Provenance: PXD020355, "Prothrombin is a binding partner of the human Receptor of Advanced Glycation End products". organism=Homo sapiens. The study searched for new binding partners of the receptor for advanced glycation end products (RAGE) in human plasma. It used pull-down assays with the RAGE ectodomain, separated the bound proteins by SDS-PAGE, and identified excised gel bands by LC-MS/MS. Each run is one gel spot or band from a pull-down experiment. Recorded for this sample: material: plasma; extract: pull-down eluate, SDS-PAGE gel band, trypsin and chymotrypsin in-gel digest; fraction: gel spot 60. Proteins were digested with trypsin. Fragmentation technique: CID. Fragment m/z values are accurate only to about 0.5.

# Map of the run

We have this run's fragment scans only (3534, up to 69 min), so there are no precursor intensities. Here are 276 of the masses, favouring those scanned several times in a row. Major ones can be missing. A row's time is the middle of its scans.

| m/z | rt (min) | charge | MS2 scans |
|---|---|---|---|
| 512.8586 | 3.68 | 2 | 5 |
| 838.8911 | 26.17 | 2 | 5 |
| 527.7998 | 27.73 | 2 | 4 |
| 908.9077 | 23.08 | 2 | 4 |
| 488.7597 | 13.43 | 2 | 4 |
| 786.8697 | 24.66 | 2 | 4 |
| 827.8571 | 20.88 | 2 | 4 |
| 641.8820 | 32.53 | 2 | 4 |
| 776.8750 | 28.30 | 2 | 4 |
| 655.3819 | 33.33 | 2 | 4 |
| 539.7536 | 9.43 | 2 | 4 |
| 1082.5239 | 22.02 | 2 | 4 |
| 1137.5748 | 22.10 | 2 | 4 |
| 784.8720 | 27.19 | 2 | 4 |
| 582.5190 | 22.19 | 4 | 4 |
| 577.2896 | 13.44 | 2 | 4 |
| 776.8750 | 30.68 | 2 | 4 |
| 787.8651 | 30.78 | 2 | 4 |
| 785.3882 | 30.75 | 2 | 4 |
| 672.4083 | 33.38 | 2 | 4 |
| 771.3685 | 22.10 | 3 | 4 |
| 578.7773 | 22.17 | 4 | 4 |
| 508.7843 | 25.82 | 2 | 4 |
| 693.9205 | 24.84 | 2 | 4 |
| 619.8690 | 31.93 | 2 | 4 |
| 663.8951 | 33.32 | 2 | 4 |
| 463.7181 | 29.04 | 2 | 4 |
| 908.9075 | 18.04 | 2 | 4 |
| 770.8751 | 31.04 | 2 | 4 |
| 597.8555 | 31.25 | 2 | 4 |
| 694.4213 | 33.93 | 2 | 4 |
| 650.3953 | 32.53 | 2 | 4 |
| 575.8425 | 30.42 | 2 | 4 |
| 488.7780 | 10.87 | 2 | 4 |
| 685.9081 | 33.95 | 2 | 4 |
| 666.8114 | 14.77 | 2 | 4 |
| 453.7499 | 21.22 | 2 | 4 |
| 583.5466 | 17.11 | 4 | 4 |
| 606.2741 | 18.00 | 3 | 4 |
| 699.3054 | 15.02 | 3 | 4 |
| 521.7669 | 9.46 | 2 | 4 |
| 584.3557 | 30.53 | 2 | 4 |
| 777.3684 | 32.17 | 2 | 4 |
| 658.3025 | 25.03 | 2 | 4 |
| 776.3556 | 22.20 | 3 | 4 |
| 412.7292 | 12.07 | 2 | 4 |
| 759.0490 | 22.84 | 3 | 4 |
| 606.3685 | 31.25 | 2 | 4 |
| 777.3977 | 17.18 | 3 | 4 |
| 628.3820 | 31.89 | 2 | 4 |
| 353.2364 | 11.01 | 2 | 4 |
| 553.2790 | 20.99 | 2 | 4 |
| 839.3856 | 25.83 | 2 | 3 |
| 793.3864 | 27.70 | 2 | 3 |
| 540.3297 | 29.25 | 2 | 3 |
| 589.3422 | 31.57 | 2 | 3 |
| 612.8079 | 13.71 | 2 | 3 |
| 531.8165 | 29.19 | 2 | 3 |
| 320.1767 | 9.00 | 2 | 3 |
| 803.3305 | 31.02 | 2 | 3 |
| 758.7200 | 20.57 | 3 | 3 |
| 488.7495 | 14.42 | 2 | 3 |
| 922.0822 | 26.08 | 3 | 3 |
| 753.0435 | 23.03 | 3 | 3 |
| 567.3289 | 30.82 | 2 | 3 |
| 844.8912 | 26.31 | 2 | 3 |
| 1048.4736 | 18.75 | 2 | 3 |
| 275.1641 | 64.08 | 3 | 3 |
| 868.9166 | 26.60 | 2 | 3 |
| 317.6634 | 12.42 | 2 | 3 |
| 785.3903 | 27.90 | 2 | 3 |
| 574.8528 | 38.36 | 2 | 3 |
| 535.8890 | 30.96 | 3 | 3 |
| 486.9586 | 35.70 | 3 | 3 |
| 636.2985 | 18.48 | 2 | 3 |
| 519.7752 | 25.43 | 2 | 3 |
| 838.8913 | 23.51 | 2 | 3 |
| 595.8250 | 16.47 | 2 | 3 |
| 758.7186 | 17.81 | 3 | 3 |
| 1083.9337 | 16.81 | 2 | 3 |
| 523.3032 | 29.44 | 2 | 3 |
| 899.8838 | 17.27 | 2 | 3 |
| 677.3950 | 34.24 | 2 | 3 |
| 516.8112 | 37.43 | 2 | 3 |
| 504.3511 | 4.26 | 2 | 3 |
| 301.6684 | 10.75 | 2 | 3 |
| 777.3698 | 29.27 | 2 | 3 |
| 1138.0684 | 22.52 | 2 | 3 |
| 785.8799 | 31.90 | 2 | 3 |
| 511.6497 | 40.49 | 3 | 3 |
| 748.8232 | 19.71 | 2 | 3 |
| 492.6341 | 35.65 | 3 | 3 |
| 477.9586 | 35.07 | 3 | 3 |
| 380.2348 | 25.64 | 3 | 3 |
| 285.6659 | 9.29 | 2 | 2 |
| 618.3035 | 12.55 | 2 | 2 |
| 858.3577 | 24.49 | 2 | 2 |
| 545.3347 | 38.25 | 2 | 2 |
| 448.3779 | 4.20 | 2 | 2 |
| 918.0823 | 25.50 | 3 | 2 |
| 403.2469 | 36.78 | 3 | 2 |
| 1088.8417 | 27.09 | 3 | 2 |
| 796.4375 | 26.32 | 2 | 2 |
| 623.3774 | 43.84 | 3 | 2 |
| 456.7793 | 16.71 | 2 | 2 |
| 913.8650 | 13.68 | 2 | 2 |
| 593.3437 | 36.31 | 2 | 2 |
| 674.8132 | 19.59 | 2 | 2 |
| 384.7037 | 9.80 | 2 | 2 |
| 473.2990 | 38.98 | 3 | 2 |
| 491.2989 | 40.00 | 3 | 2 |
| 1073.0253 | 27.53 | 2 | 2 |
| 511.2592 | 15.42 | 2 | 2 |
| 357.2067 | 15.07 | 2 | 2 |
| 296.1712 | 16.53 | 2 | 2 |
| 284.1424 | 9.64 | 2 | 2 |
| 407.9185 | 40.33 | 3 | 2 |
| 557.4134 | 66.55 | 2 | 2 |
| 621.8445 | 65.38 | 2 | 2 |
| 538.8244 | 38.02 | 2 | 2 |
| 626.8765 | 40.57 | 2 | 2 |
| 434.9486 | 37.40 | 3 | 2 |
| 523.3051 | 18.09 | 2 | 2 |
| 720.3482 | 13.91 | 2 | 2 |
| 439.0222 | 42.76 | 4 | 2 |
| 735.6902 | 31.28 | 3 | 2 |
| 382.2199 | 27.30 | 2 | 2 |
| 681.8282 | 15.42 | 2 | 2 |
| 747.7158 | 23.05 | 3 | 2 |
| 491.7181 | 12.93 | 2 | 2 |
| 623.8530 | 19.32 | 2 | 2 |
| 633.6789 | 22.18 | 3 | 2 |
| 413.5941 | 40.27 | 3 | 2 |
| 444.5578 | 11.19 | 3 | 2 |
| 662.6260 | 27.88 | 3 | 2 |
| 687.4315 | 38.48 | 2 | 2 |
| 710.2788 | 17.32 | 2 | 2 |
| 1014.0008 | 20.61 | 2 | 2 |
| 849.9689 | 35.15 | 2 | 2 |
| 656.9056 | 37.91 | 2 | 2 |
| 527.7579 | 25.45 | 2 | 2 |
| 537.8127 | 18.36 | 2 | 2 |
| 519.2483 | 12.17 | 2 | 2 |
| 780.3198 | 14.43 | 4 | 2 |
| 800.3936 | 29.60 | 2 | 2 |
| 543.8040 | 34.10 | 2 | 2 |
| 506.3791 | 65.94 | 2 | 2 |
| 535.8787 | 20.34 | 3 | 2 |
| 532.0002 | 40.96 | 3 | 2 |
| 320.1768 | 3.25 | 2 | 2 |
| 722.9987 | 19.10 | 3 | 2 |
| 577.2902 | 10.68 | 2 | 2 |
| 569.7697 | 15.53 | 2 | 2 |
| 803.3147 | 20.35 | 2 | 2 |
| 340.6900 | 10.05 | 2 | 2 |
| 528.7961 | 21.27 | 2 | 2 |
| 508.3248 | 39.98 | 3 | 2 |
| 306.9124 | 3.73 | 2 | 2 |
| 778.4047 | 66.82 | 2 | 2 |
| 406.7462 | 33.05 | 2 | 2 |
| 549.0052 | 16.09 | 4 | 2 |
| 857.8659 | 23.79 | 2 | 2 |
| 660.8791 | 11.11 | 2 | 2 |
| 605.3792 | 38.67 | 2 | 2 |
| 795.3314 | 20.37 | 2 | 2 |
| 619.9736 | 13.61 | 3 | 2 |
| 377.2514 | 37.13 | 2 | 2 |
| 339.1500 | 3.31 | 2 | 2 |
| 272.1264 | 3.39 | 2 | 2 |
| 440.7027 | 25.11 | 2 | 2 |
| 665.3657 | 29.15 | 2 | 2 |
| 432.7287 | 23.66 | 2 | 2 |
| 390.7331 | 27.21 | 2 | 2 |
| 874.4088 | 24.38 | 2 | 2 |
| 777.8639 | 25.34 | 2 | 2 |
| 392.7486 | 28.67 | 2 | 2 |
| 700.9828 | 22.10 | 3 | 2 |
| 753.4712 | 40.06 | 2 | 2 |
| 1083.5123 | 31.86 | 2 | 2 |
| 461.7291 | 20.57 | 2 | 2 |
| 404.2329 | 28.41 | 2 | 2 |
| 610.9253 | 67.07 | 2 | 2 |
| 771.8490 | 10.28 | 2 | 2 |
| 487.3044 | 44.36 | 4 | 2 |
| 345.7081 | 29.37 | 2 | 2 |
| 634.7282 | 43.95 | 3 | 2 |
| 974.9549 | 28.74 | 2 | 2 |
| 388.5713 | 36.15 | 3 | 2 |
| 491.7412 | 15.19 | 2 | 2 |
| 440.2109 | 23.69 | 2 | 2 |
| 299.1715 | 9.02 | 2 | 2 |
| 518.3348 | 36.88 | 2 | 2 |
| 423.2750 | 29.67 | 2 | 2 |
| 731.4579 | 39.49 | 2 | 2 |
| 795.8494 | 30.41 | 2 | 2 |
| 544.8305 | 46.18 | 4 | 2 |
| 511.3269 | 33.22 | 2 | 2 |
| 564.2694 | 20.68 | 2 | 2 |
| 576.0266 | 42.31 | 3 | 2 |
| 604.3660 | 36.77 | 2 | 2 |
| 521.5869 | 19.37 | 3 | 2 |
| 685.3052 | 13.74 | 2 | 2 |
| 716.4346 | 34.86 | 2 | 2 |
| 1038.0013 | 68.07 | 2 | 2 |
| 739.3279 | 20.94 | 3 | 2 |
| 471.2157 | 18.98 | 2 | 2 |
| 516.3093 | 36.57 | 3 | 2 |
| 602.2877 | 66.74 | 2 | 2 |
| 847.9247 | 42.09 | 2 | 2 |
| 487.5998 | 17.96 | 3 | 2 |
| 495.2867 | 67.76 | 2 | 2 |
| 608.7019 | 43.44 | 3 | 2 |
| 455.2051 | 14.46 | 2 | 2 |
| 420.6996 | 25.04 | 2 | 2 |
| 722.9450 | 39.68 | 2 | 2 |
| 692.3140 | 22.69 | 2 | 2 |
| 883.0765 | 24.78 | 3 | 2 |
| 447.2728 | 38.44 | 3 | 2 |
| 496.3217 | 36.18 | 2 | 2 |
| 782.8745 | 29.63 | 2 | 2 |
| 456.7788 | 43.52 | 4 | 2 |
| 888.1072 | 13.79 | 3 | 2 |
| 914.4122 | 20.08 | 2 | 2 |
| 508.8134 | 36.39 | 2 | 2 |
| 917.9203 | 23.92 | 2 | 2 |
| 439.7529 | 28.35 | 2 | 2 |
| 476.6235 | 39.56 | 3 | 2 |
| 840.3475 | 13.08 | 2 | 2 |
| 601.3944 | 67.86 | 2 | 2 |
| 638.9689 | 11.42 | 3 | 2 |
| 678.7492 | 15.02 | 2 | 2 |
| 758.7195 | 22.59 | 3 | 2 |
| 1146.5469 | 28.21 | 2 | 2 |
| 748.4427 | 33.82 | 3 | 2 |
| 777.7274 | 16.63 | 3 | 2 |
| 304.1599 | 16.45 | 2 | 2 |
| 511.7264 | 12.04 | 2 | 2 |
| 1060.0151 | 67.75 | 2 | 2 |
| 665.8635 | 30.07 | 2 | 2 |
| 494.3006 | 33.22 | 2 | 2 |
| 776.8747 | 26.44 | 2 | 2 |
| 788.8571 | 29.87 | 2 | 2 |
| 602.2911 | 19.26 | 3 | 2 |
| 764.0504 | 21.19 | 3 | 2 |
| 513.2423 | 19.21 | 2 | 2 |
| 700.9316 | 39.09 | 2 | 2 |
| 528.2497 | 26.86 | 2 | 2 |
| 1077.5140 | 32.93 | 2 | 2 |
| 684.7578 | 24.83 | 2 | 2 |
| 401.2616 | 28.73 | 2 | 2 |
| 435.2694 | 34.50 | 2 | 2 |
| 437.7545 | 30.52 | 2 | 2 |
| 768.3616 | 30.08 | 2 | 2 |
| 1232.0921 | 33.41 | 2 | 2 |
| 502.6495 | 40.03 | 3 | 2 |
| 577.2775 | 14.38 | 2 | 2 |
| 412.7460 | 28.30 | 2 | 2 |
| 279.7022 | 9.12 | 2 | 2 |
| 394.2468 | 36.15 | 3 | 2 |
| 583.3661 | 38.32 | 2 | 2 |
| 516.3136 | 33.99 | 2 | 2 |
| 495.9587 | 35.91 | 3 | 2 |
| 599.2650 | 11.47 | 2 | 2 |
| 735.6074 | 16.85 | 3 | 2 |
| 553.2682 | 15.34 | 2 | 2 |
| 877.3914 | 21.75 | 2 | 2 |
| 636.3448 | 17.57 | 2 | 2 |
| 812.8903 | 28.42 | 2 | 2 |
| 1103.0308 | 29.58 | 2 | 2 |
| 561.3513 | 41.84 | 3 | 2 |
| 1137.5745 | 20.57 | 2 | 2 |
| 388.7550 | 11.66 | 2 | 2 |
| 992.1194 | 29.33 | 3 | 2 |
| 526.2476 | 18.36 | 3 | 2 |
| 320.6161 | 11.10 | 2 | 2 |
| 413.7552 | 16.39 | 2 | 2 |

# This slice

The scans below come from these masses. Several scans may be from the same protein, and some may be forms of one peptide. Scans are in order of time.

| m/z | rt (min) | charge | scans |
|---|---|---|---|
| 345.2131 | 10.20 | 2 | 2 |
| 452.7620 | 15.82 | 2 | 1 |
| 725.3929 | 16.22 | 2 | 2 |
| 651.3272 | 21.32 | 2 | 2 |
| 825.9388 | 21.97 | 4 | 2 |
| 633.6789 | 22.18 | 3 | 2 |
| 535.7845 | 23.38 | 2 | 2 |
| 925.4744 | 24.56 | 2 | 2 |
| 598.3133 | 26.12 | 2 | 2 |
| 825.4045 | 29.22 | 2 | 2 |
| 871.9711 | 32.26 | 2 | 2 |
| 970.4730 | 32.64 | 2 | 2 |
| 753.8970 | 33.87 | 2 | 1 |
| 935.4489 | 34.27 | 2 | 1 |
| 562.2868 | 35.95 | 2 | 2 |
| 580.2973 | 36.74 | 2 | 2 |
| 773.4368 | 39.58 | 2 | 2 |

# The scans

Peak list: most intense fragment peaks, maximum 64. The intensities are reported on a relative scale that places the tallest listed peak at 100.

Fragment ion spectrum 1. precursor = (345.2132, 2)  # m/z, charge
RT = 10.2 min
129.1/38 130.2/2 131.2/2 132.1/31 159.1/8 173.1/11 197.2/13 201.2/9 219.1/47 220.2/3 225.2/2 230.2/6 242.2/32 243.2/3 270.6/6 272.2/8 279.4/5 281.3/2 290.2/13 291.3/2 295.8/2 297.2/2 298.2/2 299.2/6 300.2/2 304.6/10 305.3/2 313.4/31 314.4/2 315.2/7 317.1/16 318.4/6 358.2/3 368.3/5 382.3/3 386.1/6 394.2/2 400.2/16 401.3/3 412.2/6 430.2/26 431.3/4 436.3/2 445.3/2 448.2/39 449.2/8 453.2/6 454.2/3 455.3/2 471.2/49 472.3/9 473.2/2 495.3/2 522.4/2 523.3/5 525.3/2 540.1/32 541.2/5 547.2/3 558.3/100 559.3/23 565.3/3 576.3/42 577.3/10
Proposed peptide: LKSAASL, probability 0.98
Fragment matches: 132.1 is y1; 219.1 is y2; 225.2 is b2-NH3; 242.2 is b2; 290.2 is y3; 382.3 is b4-H2O; 400.2 is b4; 401.3 is b4 iso1; 430.2 is y5-H2O; 431.3 is y5-H2O iso1; 448.2 is y5; 449.2 is y5 iso1; 453.2 is b5-H2O; 471.2 is b5; 472.3 is b5 iso1; 558.3 is b6; 576.3 is y6; 577.3 is y6 iso1

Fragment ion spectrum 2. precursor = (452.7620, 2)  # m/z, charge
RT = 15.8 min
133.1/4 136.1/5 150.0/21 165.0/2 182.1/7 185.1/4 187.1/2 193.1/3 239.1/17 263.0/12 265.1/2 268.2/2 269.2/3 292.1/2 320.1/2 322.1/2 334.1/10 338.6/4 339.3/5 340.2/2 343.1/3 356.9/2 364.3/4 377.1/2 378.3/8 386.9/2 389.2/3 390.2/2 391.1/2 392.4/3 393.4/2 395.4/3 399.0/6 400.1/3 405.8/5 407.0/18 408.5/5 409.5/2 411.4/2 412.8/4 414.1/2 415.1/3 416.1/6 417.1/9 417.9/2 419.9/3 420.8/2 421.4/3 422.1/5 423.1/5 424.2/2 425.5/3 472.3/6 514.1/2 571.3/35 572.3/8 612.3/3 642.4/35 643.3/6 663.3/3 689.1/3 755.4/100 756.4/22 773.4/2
Proposed peptide: KITEVALM, probability 0.99
Fragment matches: 150.0 is y1; 263.0 is y2; 334.1 is y3; 343.1 is b3; 378.3 is b7 2+; 472.3 is b4; 571.3 is b5; 572.3 is b5 iso1; 642.4 is b6; 643.3 is b6 iso1; 663.3 is y6; 755.4 is b7; 756.4 is b7 iso1

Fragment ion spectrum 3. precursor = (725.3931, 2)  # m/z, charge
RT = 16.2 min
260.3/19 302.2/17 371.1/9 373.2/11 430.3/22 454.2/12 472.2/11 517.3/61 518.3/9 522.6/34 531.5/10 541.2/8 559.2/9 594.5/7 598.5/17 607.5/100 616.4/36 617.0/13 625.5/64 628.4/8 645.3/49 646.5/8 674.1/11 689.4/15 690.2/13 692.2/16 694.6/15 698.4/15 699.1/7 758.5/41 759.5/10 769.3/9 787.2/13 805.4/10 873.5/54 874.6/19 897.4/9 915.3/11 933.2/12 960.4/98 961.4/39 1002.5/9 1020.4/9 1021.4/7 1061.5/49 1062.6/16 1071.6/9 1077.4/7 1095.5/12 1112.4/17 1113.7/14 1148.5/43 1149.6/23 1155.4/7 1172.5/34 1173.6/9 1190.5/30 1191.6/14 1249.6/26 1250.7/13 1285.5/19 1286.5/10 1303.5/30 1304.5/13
Proposed peptide: SLTSTSDLQSGIIK, probability 0.99
Fragment matches: 260.3 is y2; 302.2 is b3; 371.1 is b4-H2O; 373.2 is y3; 430.3 is y4; 472.2 is b5-H2O; 517.3 is y5; 518.3 is y5 iso1; 531.5 is y10 2+; 559.2 is b6-H2O; 625.5 is y12 2+; 628.4 is y6-NH3; 645.3 is y6; 646.5 is y6 iso1; 692.2 is b7; 758.5 is y7; 759.5 is y7 iso1; 805.4 is b8; 873.5 is y8; 874.6 is y8 iso1; 915.3 is b9-H2O; 960.4 is y9; 961.4 is y9 iso1; 1002.5 is b10-H2O; 1020.4 is b10; 1021.4 is b10 iso1; 1061.5 is y10; 1062.6 is y10 iso1; 1077.4 is b11; 1148.5 is y11; 1149.6 is y11 iso1; 1172.5 is b12-H2O; 1173.6 is b12-H2O iso1; 1190.5 is b12; 1191.6 is b12 iso1; 1249.6 is y12; 1250.7 is y12 iso1; 1303.5 is b13; 1304.5 is b13 iso1

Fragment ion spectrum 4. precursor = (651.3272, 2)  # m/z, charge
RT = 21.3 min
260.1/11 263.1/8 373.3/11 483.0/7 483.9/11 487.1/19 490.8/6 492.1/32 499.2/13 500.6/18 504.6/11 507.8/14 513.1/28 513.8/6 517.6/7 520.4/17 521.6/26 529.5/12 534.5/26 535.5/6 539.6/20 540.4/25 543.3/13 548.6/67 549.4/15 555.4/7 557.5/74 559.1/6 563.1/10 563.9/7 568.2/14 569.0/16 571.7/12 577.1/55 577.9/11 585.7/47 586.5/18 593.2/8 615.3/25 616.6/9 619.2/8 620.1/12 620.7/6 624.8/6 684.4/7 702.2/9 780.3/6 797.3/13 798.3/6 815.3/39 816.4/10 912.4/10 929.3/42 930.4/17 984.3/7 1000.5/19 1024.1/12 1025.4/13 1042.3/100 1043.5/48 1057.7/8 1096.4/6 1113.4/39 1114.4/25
Proposed peptide: FDHTNSLNIAGL, probability 0.99
Fragment matches: 260.1 is y3; 263.1 is b2; 373.3 is y4; 483.0 is b4-H2O; 487.1 is y5; 520.4 is y10 2+; 557.5 is b10 2+; 585.7 is b11 2+; 615.3 is b5; 702.2 is b6; 797.3 is b7-H2O; 815.3 is b7; 816.4 is b7 iso1; 929.3 is b8; 930.4 is b8 iso1; 1025.4 is b9-NH3; 1042.3 is b9; 1043.5 is b9 iso1; 1096.4 is b10-NH3; 1113.4 is b10; 1114.4 is b10 iso1

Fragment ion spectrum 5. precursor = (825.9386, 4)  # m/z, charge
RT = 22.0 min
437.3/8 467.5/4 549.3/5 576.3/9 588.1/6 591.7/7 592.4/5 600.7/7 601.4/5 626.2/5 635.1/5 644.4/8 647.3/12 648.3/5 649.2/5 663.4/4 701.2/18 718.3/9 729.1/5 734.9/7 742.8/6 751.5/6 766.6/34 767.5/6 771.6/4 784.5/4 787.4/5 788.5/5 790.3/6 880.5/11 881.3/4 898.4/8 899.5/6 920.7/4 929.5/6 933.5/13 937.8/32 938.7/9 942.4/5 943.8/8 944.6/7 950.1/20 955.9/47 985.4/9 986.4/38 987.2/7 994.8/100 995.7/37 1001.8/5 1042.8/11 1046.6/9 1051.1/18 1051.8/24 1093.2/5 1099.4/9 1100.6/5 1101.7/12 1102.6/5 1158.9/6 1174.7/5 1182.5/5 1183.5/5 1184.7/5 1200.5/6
Proposed peptide: SIVHPSYNSNTLNNDIMLIKLKSAASLNSR, probability 0.99
Fragment matches: 437.3 is b4; 576.3 is y5; 647.3 is y6; 648.3 is y6 iso1; 718.3 is y7; 766.6 is y14 2+; 787.4 is y8-H2O; 880.5 is y16 2+; 898.4 is b8; 899.5 is b8 iso1; 933.5 is y9; 937.8 is y17 2+; 955.9 is y26 3+; 985.4 is b9; 994.8 is y18 2+; 1046.6 is y10; 1051.1 is y19 2+; 1099.4 is b10; 1100.6 is b10 iso1; 1101.7 is y20 2+; 1174.7 is y11; 1182.5 is b11-H2O; 1184.7 is b21 2+; 1200.5 is b11

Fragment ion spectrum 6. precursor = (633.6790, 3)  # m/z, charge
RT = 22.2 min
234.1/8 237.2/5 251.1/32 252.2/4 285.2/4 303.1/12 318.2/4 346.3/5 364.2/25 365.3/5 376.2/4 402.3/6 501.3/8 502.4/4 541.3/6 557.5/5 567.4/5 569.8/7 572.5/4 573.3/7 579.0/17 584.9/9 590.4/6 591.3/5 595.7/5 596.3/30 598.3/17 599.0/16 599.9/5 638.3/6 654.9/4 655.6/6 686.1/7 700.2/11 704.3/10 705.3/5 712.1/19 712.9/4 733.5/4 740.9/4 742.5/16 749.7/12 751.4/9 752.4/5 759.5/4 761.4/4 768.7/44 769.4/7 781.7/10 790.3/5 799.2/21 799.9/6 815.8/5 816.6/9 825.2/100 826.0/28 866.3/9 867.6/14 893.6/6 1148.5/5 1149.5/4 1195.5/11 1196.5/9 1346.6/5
Proposed peptide: LHLLNIGGSQDIHVVHF, probability 0.99
Fragment matches: 251.1 is b2; 285.2 is y2-H2O; 303.1 is y2; 364.2 is b3; 365.3 is b3 iso1; 376.2 is y6 2+; 402.3 is y3; 501.3 is y4; 502.4 is y4 iso1; 541.3 is y9 2+; 569.8 is y10 2+; 579.0 is b16 3+; 596.3 is y16 3+; 598.3 is y11 2+; 638.3 is y5; 654.9 is y12 2+; 700.2 is b13 2+; 704.3 is b6; 705.3 is b6 iso1; 712.1 is y13 2+; 749.7 is b14 2+; 751.4 is y6; 752.4 is y6 iso1; 761.4 is b7; 768.7 is y14 2+; 799.2 is b15 2+; 825.2 is y15 2+; 866.3 is y7; 867.6 is b16 2+; 893.6 is y16 2+; 1148.5 is b11; 1149.5 is b11 iso1; 1195.5 is y11; 1196.5 is y11 iso1

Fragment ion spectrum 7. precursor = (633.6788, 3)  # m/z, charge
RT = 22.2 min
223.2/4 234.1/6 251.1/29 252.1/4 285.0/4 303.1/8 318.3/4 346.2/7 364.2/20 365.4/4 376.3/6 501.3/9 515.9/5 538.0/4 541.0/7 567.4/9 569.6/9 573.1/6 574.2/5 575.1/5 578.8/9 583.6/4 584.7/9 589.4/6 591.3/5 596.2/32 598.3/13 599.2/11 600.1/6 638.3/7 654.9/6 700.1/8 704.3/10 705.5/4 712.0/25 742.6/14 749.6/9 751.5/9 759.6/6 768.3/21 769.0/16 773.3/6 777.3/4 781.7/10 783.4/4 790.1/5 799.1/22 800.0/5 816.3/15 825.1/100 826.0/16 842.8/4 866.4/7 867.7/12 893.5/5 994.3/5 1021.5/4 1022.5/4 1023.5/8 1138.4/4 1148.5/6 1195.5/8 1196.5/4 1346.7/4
The same precursor as scan 6 and at about the same time. Recurring here: that scan's y11, y11 2+, y12 2+, y13 2+, y14 2+, y15 2+, y16 2+ and y16 3+.
Proposed peptide: LHLLNIGGSQDIHVVHF, probability 0.99
Fragment matches: 223.2 is a2; 251.1 is b2; 303.1 is y2; 346.2 is b3-H2O; 364.2 is b3; 365.4 is b3 iso1; 376.3 is y6 2+; 501.3 is y4; 569.6 is y10 2+; 578.8 is b16 3+; 591.3 is b5; 596.2 is y16 3+; 598.3 is y11 2+; 638.3 is y5; 654.9 is y12 2+; 700.1 is b13 2+; 704.3 is b6; 705.5 is b6 iso1; 712.0 is y13 2+; 749.6 is b14 2+; 751.5 is y6; 768.3 is y14 2+; 799.1 is b15 2+; 825.1 is y15 2+; 866.4 is y7; 867.7 is b16 2+; 893.5 is y16 2+; 1138.4 is y10; 1148.5 is b11; 1195.5 is y11; 1196.5 is y11 iso1

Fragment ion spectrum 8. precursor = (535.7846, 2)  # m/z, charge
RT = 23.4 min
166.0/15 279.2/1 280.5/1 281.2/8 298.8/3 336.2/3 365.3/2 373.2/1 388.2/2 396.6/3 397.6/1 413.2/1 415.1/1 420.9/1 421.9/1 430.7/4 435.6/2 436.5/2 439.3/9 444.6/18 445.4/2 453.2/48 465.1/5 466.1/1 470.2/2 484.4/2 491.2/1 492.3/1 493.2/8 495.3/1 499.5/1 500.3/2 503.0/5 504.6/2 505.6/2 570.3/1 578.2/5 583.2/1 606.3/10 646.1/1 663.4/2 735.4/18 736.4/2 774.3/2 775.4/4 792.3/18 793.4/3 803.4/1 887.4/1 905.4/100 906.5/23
Proposed peptide: NHLQLEGLF, probability 0.99
Fragment matches: 166.0 is y1; 336.2 is y3; 396.6 is b7 2+; 453.2 is b8 2+; 465.1 is y4; 466.1 is y4 iso1; 493.2 is b4; 606.3 is b5; 735.4 is b6; 736.4 is b6 iso1; 775.4 is b7-NH3; 792.3 is b7; 793.4 is b7 iso1; 905.4 is b8; 906.5 is b8 iso1

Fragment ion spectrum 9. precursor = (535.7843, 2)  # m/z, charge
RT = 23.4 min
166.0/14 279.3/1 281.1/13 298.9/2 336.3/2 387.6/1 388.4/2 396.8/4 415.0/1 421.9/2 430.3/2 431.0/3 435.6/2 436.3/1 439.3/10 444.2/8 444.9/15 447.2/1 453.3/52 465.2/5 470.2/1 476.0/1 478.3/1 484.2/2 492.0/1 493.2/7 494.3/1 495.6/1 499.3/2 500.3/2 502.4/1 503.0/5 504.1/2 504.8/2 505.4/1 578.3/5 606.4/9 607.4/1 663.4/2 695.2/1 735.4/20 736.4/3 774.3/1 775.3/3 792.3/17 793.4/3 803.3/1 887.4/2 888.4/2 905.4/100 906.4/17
The same precursor as scan 8 and at about the same time. The peaks in common include that scan's b5, b6, b7, b7 2+, b8, b8 2+, y1 and y3.
Proposed peptide: NHLQLEGLF, probability 0.99
Fragment matches: 166.0 is y1; 336.3 is y3; 396.8 is b7 2+; 453.3 is b8 2+; 493.2 is b4; 494.3 is b4 iso1; 606.4 is b5; 607.4 is b5 iso1; 735.4 is b6; 736.4 is b6 iso1; 775.3 is b7-NH3; 792.3 is b7; 793.4 is b7 iso1; 905.4 is b8; 906.4 is b8 iso1

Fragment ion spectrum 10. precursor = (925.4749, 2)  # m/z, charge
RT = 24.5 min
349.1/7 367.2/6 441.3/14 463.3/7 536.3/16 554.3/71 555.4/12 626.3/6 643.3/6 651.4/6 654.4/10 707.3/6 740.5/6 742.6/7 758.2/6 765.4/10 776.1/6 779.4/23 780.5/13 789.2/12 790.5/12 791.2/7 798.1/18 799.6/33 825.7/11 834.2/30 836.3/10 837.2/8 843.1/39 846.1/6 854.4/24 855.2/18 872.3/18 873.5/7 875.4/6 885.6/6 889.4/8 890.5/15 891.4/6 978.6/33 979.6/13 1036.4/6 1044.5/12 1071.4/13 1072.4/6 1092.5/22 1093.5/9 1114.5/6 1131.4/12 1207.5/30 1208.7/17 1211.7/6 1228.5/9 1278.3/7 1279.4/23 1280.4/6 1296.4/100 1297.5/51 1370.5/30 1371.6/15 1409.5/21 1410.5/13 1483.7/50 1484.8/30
Proposed peptide: AALGKLPQQANDYLNSF, probability 0.99
Fragment matches: 349.1 is y3-H2O; 367.2 is y3; 441.3 is b5; 536.3 is b6-H2O; 554.3 is b6; 555.4 is b6 iso1; 626.3 is y5-NH3; 643.3 is y5; 651.4 is b7; 758.2 is y6; 779.4 is b8; 780.5 is b8 iso1; 798.1 is y14 2+; 799.6 is b15 2+; 843.1 is b16 2+; 854.4 is y15 2+; 872.3 is y7; 889.4 is b9-H2O; 978.6 is b10; 979.6 is b10 iso1; 1071.4 is y9; 1072.4 is y9 iso1; 1092.5 is b11; 1093.5 is b11 iso1; 1207.5 is b12; 1208.7 is b12 iso1; 1278.3 is y11-H2O; 1279.4 is y11-NH3; 1280.4 is y11-NH3 iso1; 1296.4 is y11; 1297.5 is y11 iso1; 1370.5 is b13; 1371.6 is b13 iso1; 1409.5 is y12; 1410.5 is y12 iso1; 1483.7 is b14; 1484.8 is b14 iso1

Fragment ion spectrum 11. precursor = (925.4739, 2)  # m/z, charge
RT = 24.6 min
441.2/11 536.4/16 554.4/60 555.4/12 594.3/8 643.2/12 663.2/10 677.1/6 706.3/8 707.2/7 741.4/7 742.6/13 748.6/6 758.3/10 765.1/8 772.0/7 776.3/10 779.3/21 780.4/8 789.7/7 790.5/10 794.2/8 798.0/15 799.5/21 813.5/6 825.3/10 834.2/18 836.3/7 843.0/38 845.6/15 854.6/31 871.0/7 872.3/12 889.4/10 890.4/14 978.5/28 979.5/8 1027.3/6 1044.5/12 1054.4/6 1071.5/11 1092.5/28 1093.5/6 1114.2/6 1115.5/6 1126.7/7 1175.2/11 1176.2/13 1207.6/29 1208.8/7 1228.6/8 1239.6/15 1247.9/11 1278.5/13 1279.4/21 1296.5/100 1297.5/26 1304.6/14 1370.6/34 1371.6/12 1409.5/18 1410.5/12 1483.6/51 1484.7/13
The same precursor as scan 10 and at about the same time. Shared peaks include that scan's y5, y6, y7, y9, y11, y12, y14 2+ and y15 2+.
Proposed peptide: AALGKLPQQANDYLNSF, probability 0.99
Fragment matches: 441.2 is b5; 554.4 is b6; 555.4 is b6 iso1; 643.2 is y5; 758.3 is y6; 779.3 is b8; 780.4 is b8 iso1; 798.0 is y14 2+; 799.5 is b15 2+; 843.0 is b16 2+; 854.6 is y15 2+; 872.3 is y7; 889.4 is b9-H2O; 890.4 is b9-NH3; 978.5 is b10; 979.5 is b10 iso1; 1054.4 is y9-NH3; 1071.5 is y9; 1092.5 is b11; 1093.5 is b11 iso1; 1207.6 is b12; 1208.8 is b12 iso1; 1278.5 is y11-H2O; 1279.4 is y11-NH3; 1296.5 is y11; 1297.5 is y11 iso1; 1370.6 is b13; 1371.6 is b13 iso1; 1409.5 is y12; 1410.5 is y12 iso1; 1483.6 is b14; 1484.7 is b14 iso1

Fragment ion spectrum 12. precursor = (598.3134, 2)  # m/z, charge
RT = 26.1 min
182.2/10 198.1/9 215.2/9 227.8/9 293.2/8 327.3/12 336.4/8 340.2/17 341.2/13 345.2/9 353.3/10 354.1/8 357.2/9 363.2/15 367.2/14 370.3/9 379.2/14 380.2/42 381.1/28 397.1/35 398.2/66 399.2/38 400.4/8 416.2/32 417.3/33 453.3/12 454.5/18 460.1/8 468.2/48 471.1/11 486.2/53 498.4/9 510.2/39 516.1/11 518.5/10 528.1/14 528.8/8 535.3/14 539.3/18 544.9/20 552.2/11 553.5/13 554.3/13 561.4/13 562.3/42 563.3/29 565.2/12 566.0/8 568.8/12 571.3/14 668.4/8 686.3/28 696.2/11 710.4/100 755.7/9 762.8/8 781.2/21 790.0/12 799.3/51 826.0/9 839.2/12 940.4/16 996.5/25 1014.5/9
Proposed peptide: AALTELSLGSAY, probability 0.99
Fragment matches: 182.2 is y1; 340.2 is y3; 357.2 is b4; 397.1 is y4; 468.2 is b5-H2O; 486.2 is b5; 510.2 is y5; 571.3 is a6; 668.4 is b7-H2O; 686.3 is b7; 710.4 is y7; 799.3 is b8; 940.4 is y9; 996.5 is b11-H2O; 1014.5 is b11

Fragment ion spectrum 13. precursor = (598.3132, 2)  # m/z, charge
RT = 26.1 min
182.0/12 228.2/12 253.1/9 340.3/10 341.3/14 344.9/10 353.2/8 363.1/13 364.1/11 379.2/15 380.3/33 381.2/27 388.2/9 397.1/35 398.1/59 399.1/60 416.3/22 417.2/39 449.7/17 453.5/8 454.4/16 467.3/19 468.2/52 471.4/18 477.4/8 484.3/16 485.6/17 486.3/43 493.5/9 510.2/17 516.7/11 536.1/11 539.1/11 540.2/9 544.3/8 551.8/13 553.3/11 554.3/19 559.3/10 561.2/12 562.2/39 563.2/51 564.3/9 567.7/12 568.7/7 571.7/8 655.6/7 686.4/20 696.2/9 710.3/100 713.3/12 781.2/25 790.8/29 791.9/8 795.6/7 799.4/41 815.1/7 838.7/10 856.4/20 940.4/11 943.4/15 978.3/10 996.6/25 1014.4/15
The same precursor as scan 12 and at about the same time. Shared peaks include scan 12's b7, b8, b11, y1, y4, y5, y7 and y9.
Proposed peptide: AALTELSLGSAY, probability 0.99
Fragment matches: 182.0 is y1; 228.2 is a3; 253.1 is y2; 397.1 is y4; 468.2 is b5-H2O; 486.3 is b5; 510.2 is y5; 686.4 is b7; 710.3 is y7; 799.4 is b8; 856.4 is b9; 940.4 is y9; 943.4 is b10; 996.6 is b11-H2O; 1014.4 is b11

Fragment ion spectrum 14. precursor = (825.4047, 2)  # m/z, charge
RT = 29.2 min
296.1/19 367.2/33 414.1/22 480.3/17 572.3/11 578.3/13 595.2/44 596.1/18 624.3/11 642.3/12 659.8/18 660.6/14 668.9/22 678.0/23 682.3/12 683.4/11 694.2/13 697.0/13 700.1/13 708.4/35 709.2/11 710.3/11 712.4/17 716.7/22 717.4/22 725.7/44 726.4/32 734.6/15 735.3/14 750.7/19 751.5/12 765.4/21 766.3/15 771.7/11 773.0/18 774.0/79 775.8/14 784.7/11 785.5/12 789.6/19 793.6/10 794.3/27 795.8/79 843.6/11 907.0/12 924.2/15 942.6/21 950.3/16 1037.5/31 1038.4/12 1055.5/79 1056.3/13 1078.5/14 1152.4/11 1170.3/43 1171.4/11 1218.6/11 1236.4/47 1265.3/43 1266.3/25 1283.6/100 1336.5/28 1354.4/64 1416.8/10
Proposed peptide: TNPTGTQELLDIANY, probability 0.99
Fragment matches: 296.1 is y2 or b3-NH3; 367.2 is y3; 414.1 is b4; 480.3 is y4; 572.3 is b6; 595.2 is y5; 596.1 is y5 iso1; 682.3 is b7-H2O; 700.1 is b7; 708.4 is y6; 924.2 is b9-H2O; 950.3 is y8; 1037.5 is b10-H2O; 1055.5 is b10; 1056.3 is b10 iso1; 1078.5 is y9; 1152.4 is b11-H2O; 1170.3 is b11; 1171.4 is b11 iso1; 1236.4 is y11; 1283.6 is b12; 1336.5 is b13-H2O; 1354.4 is b13

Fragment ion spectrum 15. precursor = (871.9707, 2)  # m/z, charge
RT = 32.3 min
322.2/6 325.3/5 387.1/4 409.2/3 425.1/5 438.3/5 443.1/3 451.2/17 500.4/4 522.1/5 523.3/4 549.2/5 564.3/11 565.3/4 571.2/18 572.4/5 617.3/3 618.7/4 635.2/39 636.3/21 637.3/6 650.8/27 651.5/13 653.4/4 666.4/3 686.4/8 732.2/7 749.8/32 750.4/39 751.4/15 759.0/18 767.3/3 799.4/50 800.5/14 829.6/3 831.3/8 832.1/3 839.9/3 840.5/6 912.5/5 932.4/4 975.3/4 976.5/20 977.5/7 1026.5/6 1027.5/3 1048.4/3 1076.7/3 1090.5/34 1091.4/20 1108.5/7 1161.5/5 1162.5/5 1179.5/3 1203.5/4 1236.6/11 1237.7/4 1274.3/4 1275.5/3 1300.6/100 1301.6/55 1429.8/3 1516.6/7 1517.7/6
Proposed peptide: LLSEPINIIDALEM[+15.9949]R, probability 0.99
Fragment matches: 322.2 is y2; 425.1 is b4-H2O; 443.1 is b4; 451.2 is y3; 564.3 is y4; 565.3 is y4 iso1; 617.3 is y5-H2O; 635.2 is y5; 636.3 is y5 iso1; 650.8 is y11 2+; 653.4 is b6; 732.2 is y6-H2O; 749.8 is y13-H2O 2+; 750.4 is y6 or b7-NH3; 759.0 is y13 2+; 767.3 is b7; 976.5 is y8; 977.5 is y8 iso1; 1090.5 is y9; 1091.4 is y9 iso1; 1108.5 is b10; 1161.5 is b11-H2O; 1179.5 is b11; 1203.5 is y10; 1300.6 is y11; 1301.6 is y11 iso1; 1429.8 is y12

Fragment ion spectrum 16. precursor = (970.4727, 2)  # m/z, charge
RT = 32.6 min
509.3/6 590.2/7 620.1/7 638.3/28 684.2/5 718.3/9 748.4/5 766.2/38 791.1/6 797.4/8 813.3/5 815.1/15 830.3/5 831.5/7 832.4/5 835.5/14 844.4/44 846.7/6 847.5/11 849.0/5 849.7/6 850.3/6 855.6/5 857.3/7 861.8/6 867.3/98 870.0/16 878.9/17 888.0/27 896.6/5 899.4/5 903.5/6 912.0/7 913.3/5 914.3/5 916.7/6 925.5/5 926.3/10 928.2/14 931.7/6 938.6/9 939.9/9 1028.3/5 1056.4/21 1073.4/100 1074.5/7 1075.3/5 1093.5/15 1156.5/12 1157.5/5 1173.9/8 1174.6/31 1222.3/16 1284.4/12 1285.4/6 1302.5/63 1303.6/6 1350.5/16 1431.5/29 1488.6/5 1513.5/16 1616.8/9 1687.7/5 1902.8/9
Proposed peptide: AQNLYQELLTQEGQASF, probability 0.99
Fragment matches: 509.3 is y5; 590.2 is b5; 620.1 is y6-H2O; 638.3 is y6; 718.3 is b6; 766.2 is y7; 830.3 is b7-NH3; 847.5 is b7; 850.3 is y8-NH3; 867.3 is y8; 1056.4 is b9-NH3; 1073.4 is b9; 1074.5 is b9 iso1; 1093.5 is y10; 1156.5 is b10-H2O; 1174.6 is b10; 1222.3 is y11; 1284.4 is b11-H2O; 1302.5 is b11; 1303.6 is b11 iso1; 1350.5 is y12; 1431.5 is b12; 1488.6 is b13; 1513.5 is y13; 1616.8 is b14; 1687.7 is b15

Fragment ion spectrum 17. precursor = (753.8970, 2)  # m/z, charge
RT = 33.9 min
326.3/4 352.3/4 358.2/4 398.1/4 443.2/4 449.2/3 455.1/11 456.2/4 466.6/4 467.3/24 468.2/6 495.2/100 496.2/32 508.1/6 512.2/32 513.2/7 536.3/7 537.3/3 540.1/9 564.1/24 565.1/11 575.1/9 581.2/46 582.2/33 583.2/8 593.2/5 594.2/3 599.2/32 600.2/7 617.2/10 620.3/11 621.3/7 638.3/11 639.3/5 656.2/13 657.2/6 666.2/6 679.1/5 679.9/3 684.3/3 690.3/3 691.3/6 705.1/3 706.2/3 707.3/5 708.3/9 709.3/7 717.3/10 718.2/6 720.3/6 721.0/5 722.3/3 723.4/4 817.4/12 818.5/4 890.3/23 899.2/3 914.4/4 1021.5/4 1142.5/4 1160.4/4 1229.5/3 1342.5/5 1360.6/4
Proposed peptide: TILGTMPAFEVSLQ, probability 0.90
Fragment matches: 575.1 is y5; 599.2 is b6-H2O; 600.2 is b6-H2O iso1; 617.2 is b6; 722.3 is y6; 890.3 is y8; 914.4 is b9-H2O; 1021.5 is y9; 1142.5 is b11-H2O; 1160.4 is b11; 1229.5 is b12-H2O; 1342.5 is b13-H2O; 1360.6 is b13

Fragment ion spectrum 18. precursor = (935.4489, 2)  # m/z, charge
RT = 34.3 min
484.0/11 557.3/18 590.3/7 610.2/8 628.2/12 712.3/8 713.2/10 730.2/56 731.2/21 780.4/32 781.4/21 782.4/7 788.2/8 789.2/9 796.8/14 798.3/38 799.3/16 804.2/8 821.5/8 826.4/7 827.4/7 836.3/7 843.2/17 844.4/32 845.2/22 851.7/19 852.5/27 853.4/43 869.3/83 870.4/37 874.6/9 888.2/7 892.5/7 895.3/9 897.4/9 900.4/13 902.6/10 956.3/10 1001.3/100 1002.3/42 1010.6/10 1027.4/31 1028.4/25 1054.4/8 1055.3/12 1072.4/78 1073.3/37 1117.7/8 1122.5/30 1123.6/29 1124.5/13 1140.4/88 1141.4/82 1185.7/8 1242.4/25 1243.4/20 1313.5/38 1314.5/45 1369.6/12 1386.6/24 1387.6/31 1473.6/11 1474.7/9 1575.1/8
Proposed peptide: LNTDIAGLASAIDMSTNY, probability 0.99
Fragment matches: 484.0 is y4; 557.3 is b5; 610.2 is b6-H2O; 628.2 is b6; 712.3 is y6-H2O; 713.2 is y6-NH3; 730.2 is y6; 731.2 is y6 iso1; 780.4 is b8-H2O; 798.3 is b8; 799.3 is b8 iso1; 843.2 is y7; 869.3 is b9; 870.4 is b9 iso1; 956.3 is b10; 1001.3 is y9; 1002.3 is y9 iso1; 1027.4 is b11; 1028.4 is b11 iso1; 1054.4 is y10-H2O; 1055.3 is y10-NH3; 1072.4 is y10; 1073.3 is y10 iso1; 1122.5 is b12-H2O; 1140.4 is b12; 1242.4 is y12; 1243.4 is y12 iso1; 1313.5 is y13; 1369.6 is b14-NH3; 1386.6 is b14; 1473.6 is b15; 1474.7 is b15 iso1

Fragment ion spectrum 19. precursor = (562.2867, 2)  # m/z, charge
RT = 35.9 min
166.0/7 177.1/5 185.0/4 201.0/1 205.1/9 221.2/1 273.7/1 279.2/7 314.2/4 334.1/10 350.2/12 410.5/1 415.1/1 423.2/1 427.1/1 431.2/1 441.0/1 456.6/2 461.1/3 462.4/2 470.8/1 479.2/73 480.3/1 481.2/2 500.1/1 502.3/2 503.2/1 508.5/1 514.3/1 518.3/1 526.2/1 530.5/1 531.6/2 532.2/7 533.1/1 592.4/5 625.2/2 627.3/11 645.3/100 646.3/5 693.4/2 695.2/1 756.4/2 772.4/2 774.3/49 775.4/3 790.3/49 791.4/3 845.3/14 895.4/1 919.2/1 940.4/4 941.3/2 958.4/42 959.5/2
Proposed peptide: GFEPTLEALF, probability 0.99
Fragment matches: 166.0 is y1; 177.1 is a2; 205.1 is b2; 279.2 is y2; 334.1 is b3; 350.2 is y3; 461.1 is y4-H2O; 479.2 is y4; 480.3 is y4 iso1; 532.2 is b5; 533.1 is b5 iso1; 592.4 is y5; 627.3 is b6-H2O; 645.3 is b6; 646.3 is b6 iso1; 756.4 is b7-H2O; 774.3 is b7; 775.4 is b7 iso1; 790.3 is y7; 791.4 is y7 iso1; 845.3 is b8; 940.4 is b9-H2O; 941.3 is b9-H2O iso1; 958.4 is b9; 959.5 is b9 iso1

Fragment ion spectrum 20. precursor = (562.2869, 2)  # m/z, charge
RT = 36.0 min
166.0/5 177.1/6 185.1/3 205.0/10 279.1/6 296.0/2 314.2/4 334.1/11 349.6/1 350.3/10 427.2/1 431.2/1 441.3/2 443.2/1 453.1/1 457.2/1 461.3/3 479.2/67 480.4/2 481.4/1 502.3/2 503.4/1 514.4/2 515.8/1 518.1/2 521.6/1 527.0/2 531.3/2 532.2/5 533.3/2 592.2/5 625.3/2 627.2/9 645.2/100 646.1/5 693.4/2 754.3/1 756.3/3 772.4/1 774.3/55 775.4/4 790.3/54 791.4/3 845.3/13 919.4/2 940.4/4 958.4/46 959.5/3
The same precursor as scan 19 and at about the same time. Recurring here: scan 19's b8, b9, y1, y2, y3, y4, y5 and y7.
Proposed peptide: GFEPTLEALF, probability 0.99
Fragment matches: 166.0 is y1; 177.1 is a2; 205.0 is b2; 279.1 is y2; 334.1 is b3; 350.3 is y3; 461.3 is y4-H2O; 479.2 is y4; 532.2 is b5; 533.3 is b5 iso1; 592.2 is y5; 627.2 is b6-H2O; 645.2 is b6; 646.1 is b6 iso1; 693.4 is y6; 756.3 is b7-H2O; 772.4 is y7-H2O; 774.3 is b7; 775.4 is b7 iso1; 790.3 is y7; 791.4 is y7 iso1; 845.3 is b8; 919.4 is y8; 940.4 is b9-H2O; 958.4 is b9; 959.5 is b9 iso1

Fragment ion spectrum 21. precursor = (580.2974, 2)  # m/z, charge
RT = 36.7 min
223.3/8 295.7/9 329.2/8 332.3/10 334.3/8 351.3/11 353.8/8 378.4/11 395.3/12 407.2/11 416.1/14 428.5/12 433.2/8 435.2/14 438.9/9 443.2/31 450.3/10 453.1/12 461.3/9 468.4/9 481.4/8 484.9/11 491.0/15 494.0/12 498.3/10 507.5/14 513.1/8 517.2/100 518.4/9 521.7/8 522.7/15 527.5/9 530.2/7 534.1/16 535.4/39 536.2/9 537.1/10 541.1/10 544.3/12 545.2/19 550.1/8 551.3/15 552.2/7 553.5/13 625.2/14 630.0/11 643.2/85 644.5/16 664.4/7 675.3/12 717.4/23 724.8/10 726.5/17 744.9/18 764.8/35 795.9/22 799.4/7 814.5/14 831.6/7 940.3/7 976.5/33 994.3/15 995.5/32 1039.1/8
Proposed peptide: LSLESLTSYF, probability 0.99
Fragment matches: 329.2 is y2; 416.1 is y3; 443.2 is b4; 517.2 is y4; 518.4 is y4 iso1; 530.2 is b5; 625.2 is b6-H2O; 643.2 is b6; 717.4 is y6; 726.5 is b7-H2O; 831.6 is b8; 976.5 is b9-H2O; 994.3 is b9

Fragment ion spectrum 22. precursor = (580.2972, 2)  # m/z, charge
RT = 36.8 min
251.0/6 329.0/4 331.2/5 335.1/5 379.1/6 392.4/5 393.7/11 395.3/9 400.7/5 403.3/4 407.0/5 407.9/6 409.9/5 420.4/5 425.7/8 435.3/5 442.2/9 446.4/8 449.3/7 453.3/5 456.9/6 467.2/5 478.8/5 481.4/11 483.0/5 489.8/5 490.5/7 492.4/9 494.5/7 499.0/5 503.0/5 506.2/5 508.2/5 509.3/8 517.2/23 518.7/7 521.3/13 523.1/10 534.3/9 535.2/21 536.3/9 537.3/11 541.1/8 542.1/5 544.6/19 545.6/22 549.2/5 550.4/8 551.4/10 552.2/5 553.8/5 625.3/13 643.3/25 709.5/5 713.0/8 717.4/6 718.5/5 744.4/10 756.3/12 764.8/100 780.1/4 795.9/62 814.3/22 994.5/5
Same precursor as scan 21 and at about the same time. Shared peaks include scan 21's b6, b9, y2, y4 and y6.
Proposed peptide: LSLESLTSYF, probability 0.80
Fragment matches: 329.0 is y2; 517.2 is y4; 625.3 is b6-H2O; 643.3 is b6; 717.4 is y6; 744.4 is b7; 994.5 is b9

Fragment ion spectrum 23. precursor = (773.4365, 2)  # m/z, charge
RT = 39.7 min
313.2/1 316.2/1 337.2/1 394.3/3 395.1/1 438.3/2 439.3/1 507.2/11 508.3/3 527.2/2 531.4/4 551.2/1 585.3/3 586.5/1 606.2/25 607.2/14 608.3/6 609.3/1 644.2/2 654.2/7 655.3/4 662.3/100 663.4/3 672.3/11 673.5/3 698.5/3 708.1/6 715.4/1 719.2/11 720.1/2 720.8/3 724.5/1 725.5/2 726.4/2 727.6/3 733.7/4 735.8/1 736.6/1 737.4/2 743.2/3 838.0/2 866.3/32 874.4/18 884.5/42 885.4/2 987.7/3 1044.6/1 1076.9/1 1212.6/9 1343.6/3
Proposed peptide: FSVPAGIVIPSFQAL, probability 0.90
Fragment matches: 654.2 is b7-H2O; 662.3 is y6; 663.4 is y6 iso1; 672.3 is b7; 874.4 is y8; 884.5 is b9; 885.4 is b9 iso1; 987.7 is y9; 1212.6 is y12; 1343.6 is b13

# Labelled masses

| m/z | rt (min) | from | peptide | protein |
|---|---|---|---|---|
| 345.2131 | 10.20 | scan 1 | LKSAASL | PRSS1 of Bos taurus, a contaminant |
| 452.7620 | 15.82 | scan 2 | KITEVALM | APOB |
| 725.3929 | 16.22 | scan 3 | SLTSTSDLQSGIIK | APOB |
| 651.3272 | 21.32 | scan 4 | FDHTNSLNIAGL | APOB |
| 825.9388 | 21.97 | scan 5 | SIVHPSYNSNTLNNDIMLIKLKSAASLNSR | PRSS1 of Bos taurus, a contaminant |
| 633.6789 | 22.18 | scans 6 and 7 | LHLLNIGGSQDIHVVHF | F5 |
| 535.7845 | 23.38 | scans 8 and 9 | NHLQLEGLF | APOB |
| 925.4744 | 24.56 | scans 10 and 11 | AALGKLPQQANDYLNSF | APOB |
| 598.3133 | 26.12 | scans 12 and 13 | AALTELSLGSAY | APOB |
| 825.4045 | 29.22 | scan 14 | TNPTGTQELLDIANY | APOB |
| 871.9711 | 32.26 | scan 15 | LLSEPINIIDALEM[+15.9949]R | APOB |
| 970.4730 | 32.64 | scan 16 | AQNLYQELLTQEGQASF | APOB |
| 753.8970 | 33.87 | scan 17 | TILGTMPAFEVSLQ | APOB |
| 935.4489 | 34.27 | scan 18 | LNTDIAGLASAIDMSTNY | APOB |
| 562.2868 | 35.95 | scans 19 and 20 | GFEPTLEALF | APOB |
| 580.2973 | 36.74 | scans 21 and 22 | LSLESLTSYF | APOB |
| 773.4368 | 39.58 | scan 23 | FSVPAGIVIPSFQAL | APOB |

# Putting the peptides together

- Scans 1 and 5: 2 peptides of Serine protease 1 (PRSS1, P00760, Bos taurus), a common contaminant. These scans cover residues 93-122 of its 246 residues.
- Scans 2, 3, 4, 8, 9, 10, 11, 12, 13, 14, 15, 16, 17, 18, 19, 20, 21 and 23: 14 peptides of Apolipoprotein B-100 (APOB, P04114). These scans cover residues 455-469, 696-705, 1100-1107, 1543-1556, 1703-1714, 1751-1762, 1868-1885, 2029-2043, 2113-2129, 2592-2605, 3481-3490, 3569-3577, 3869-3883 and 4148-4164 of its 4563 residues. Scan 22 may belong here too.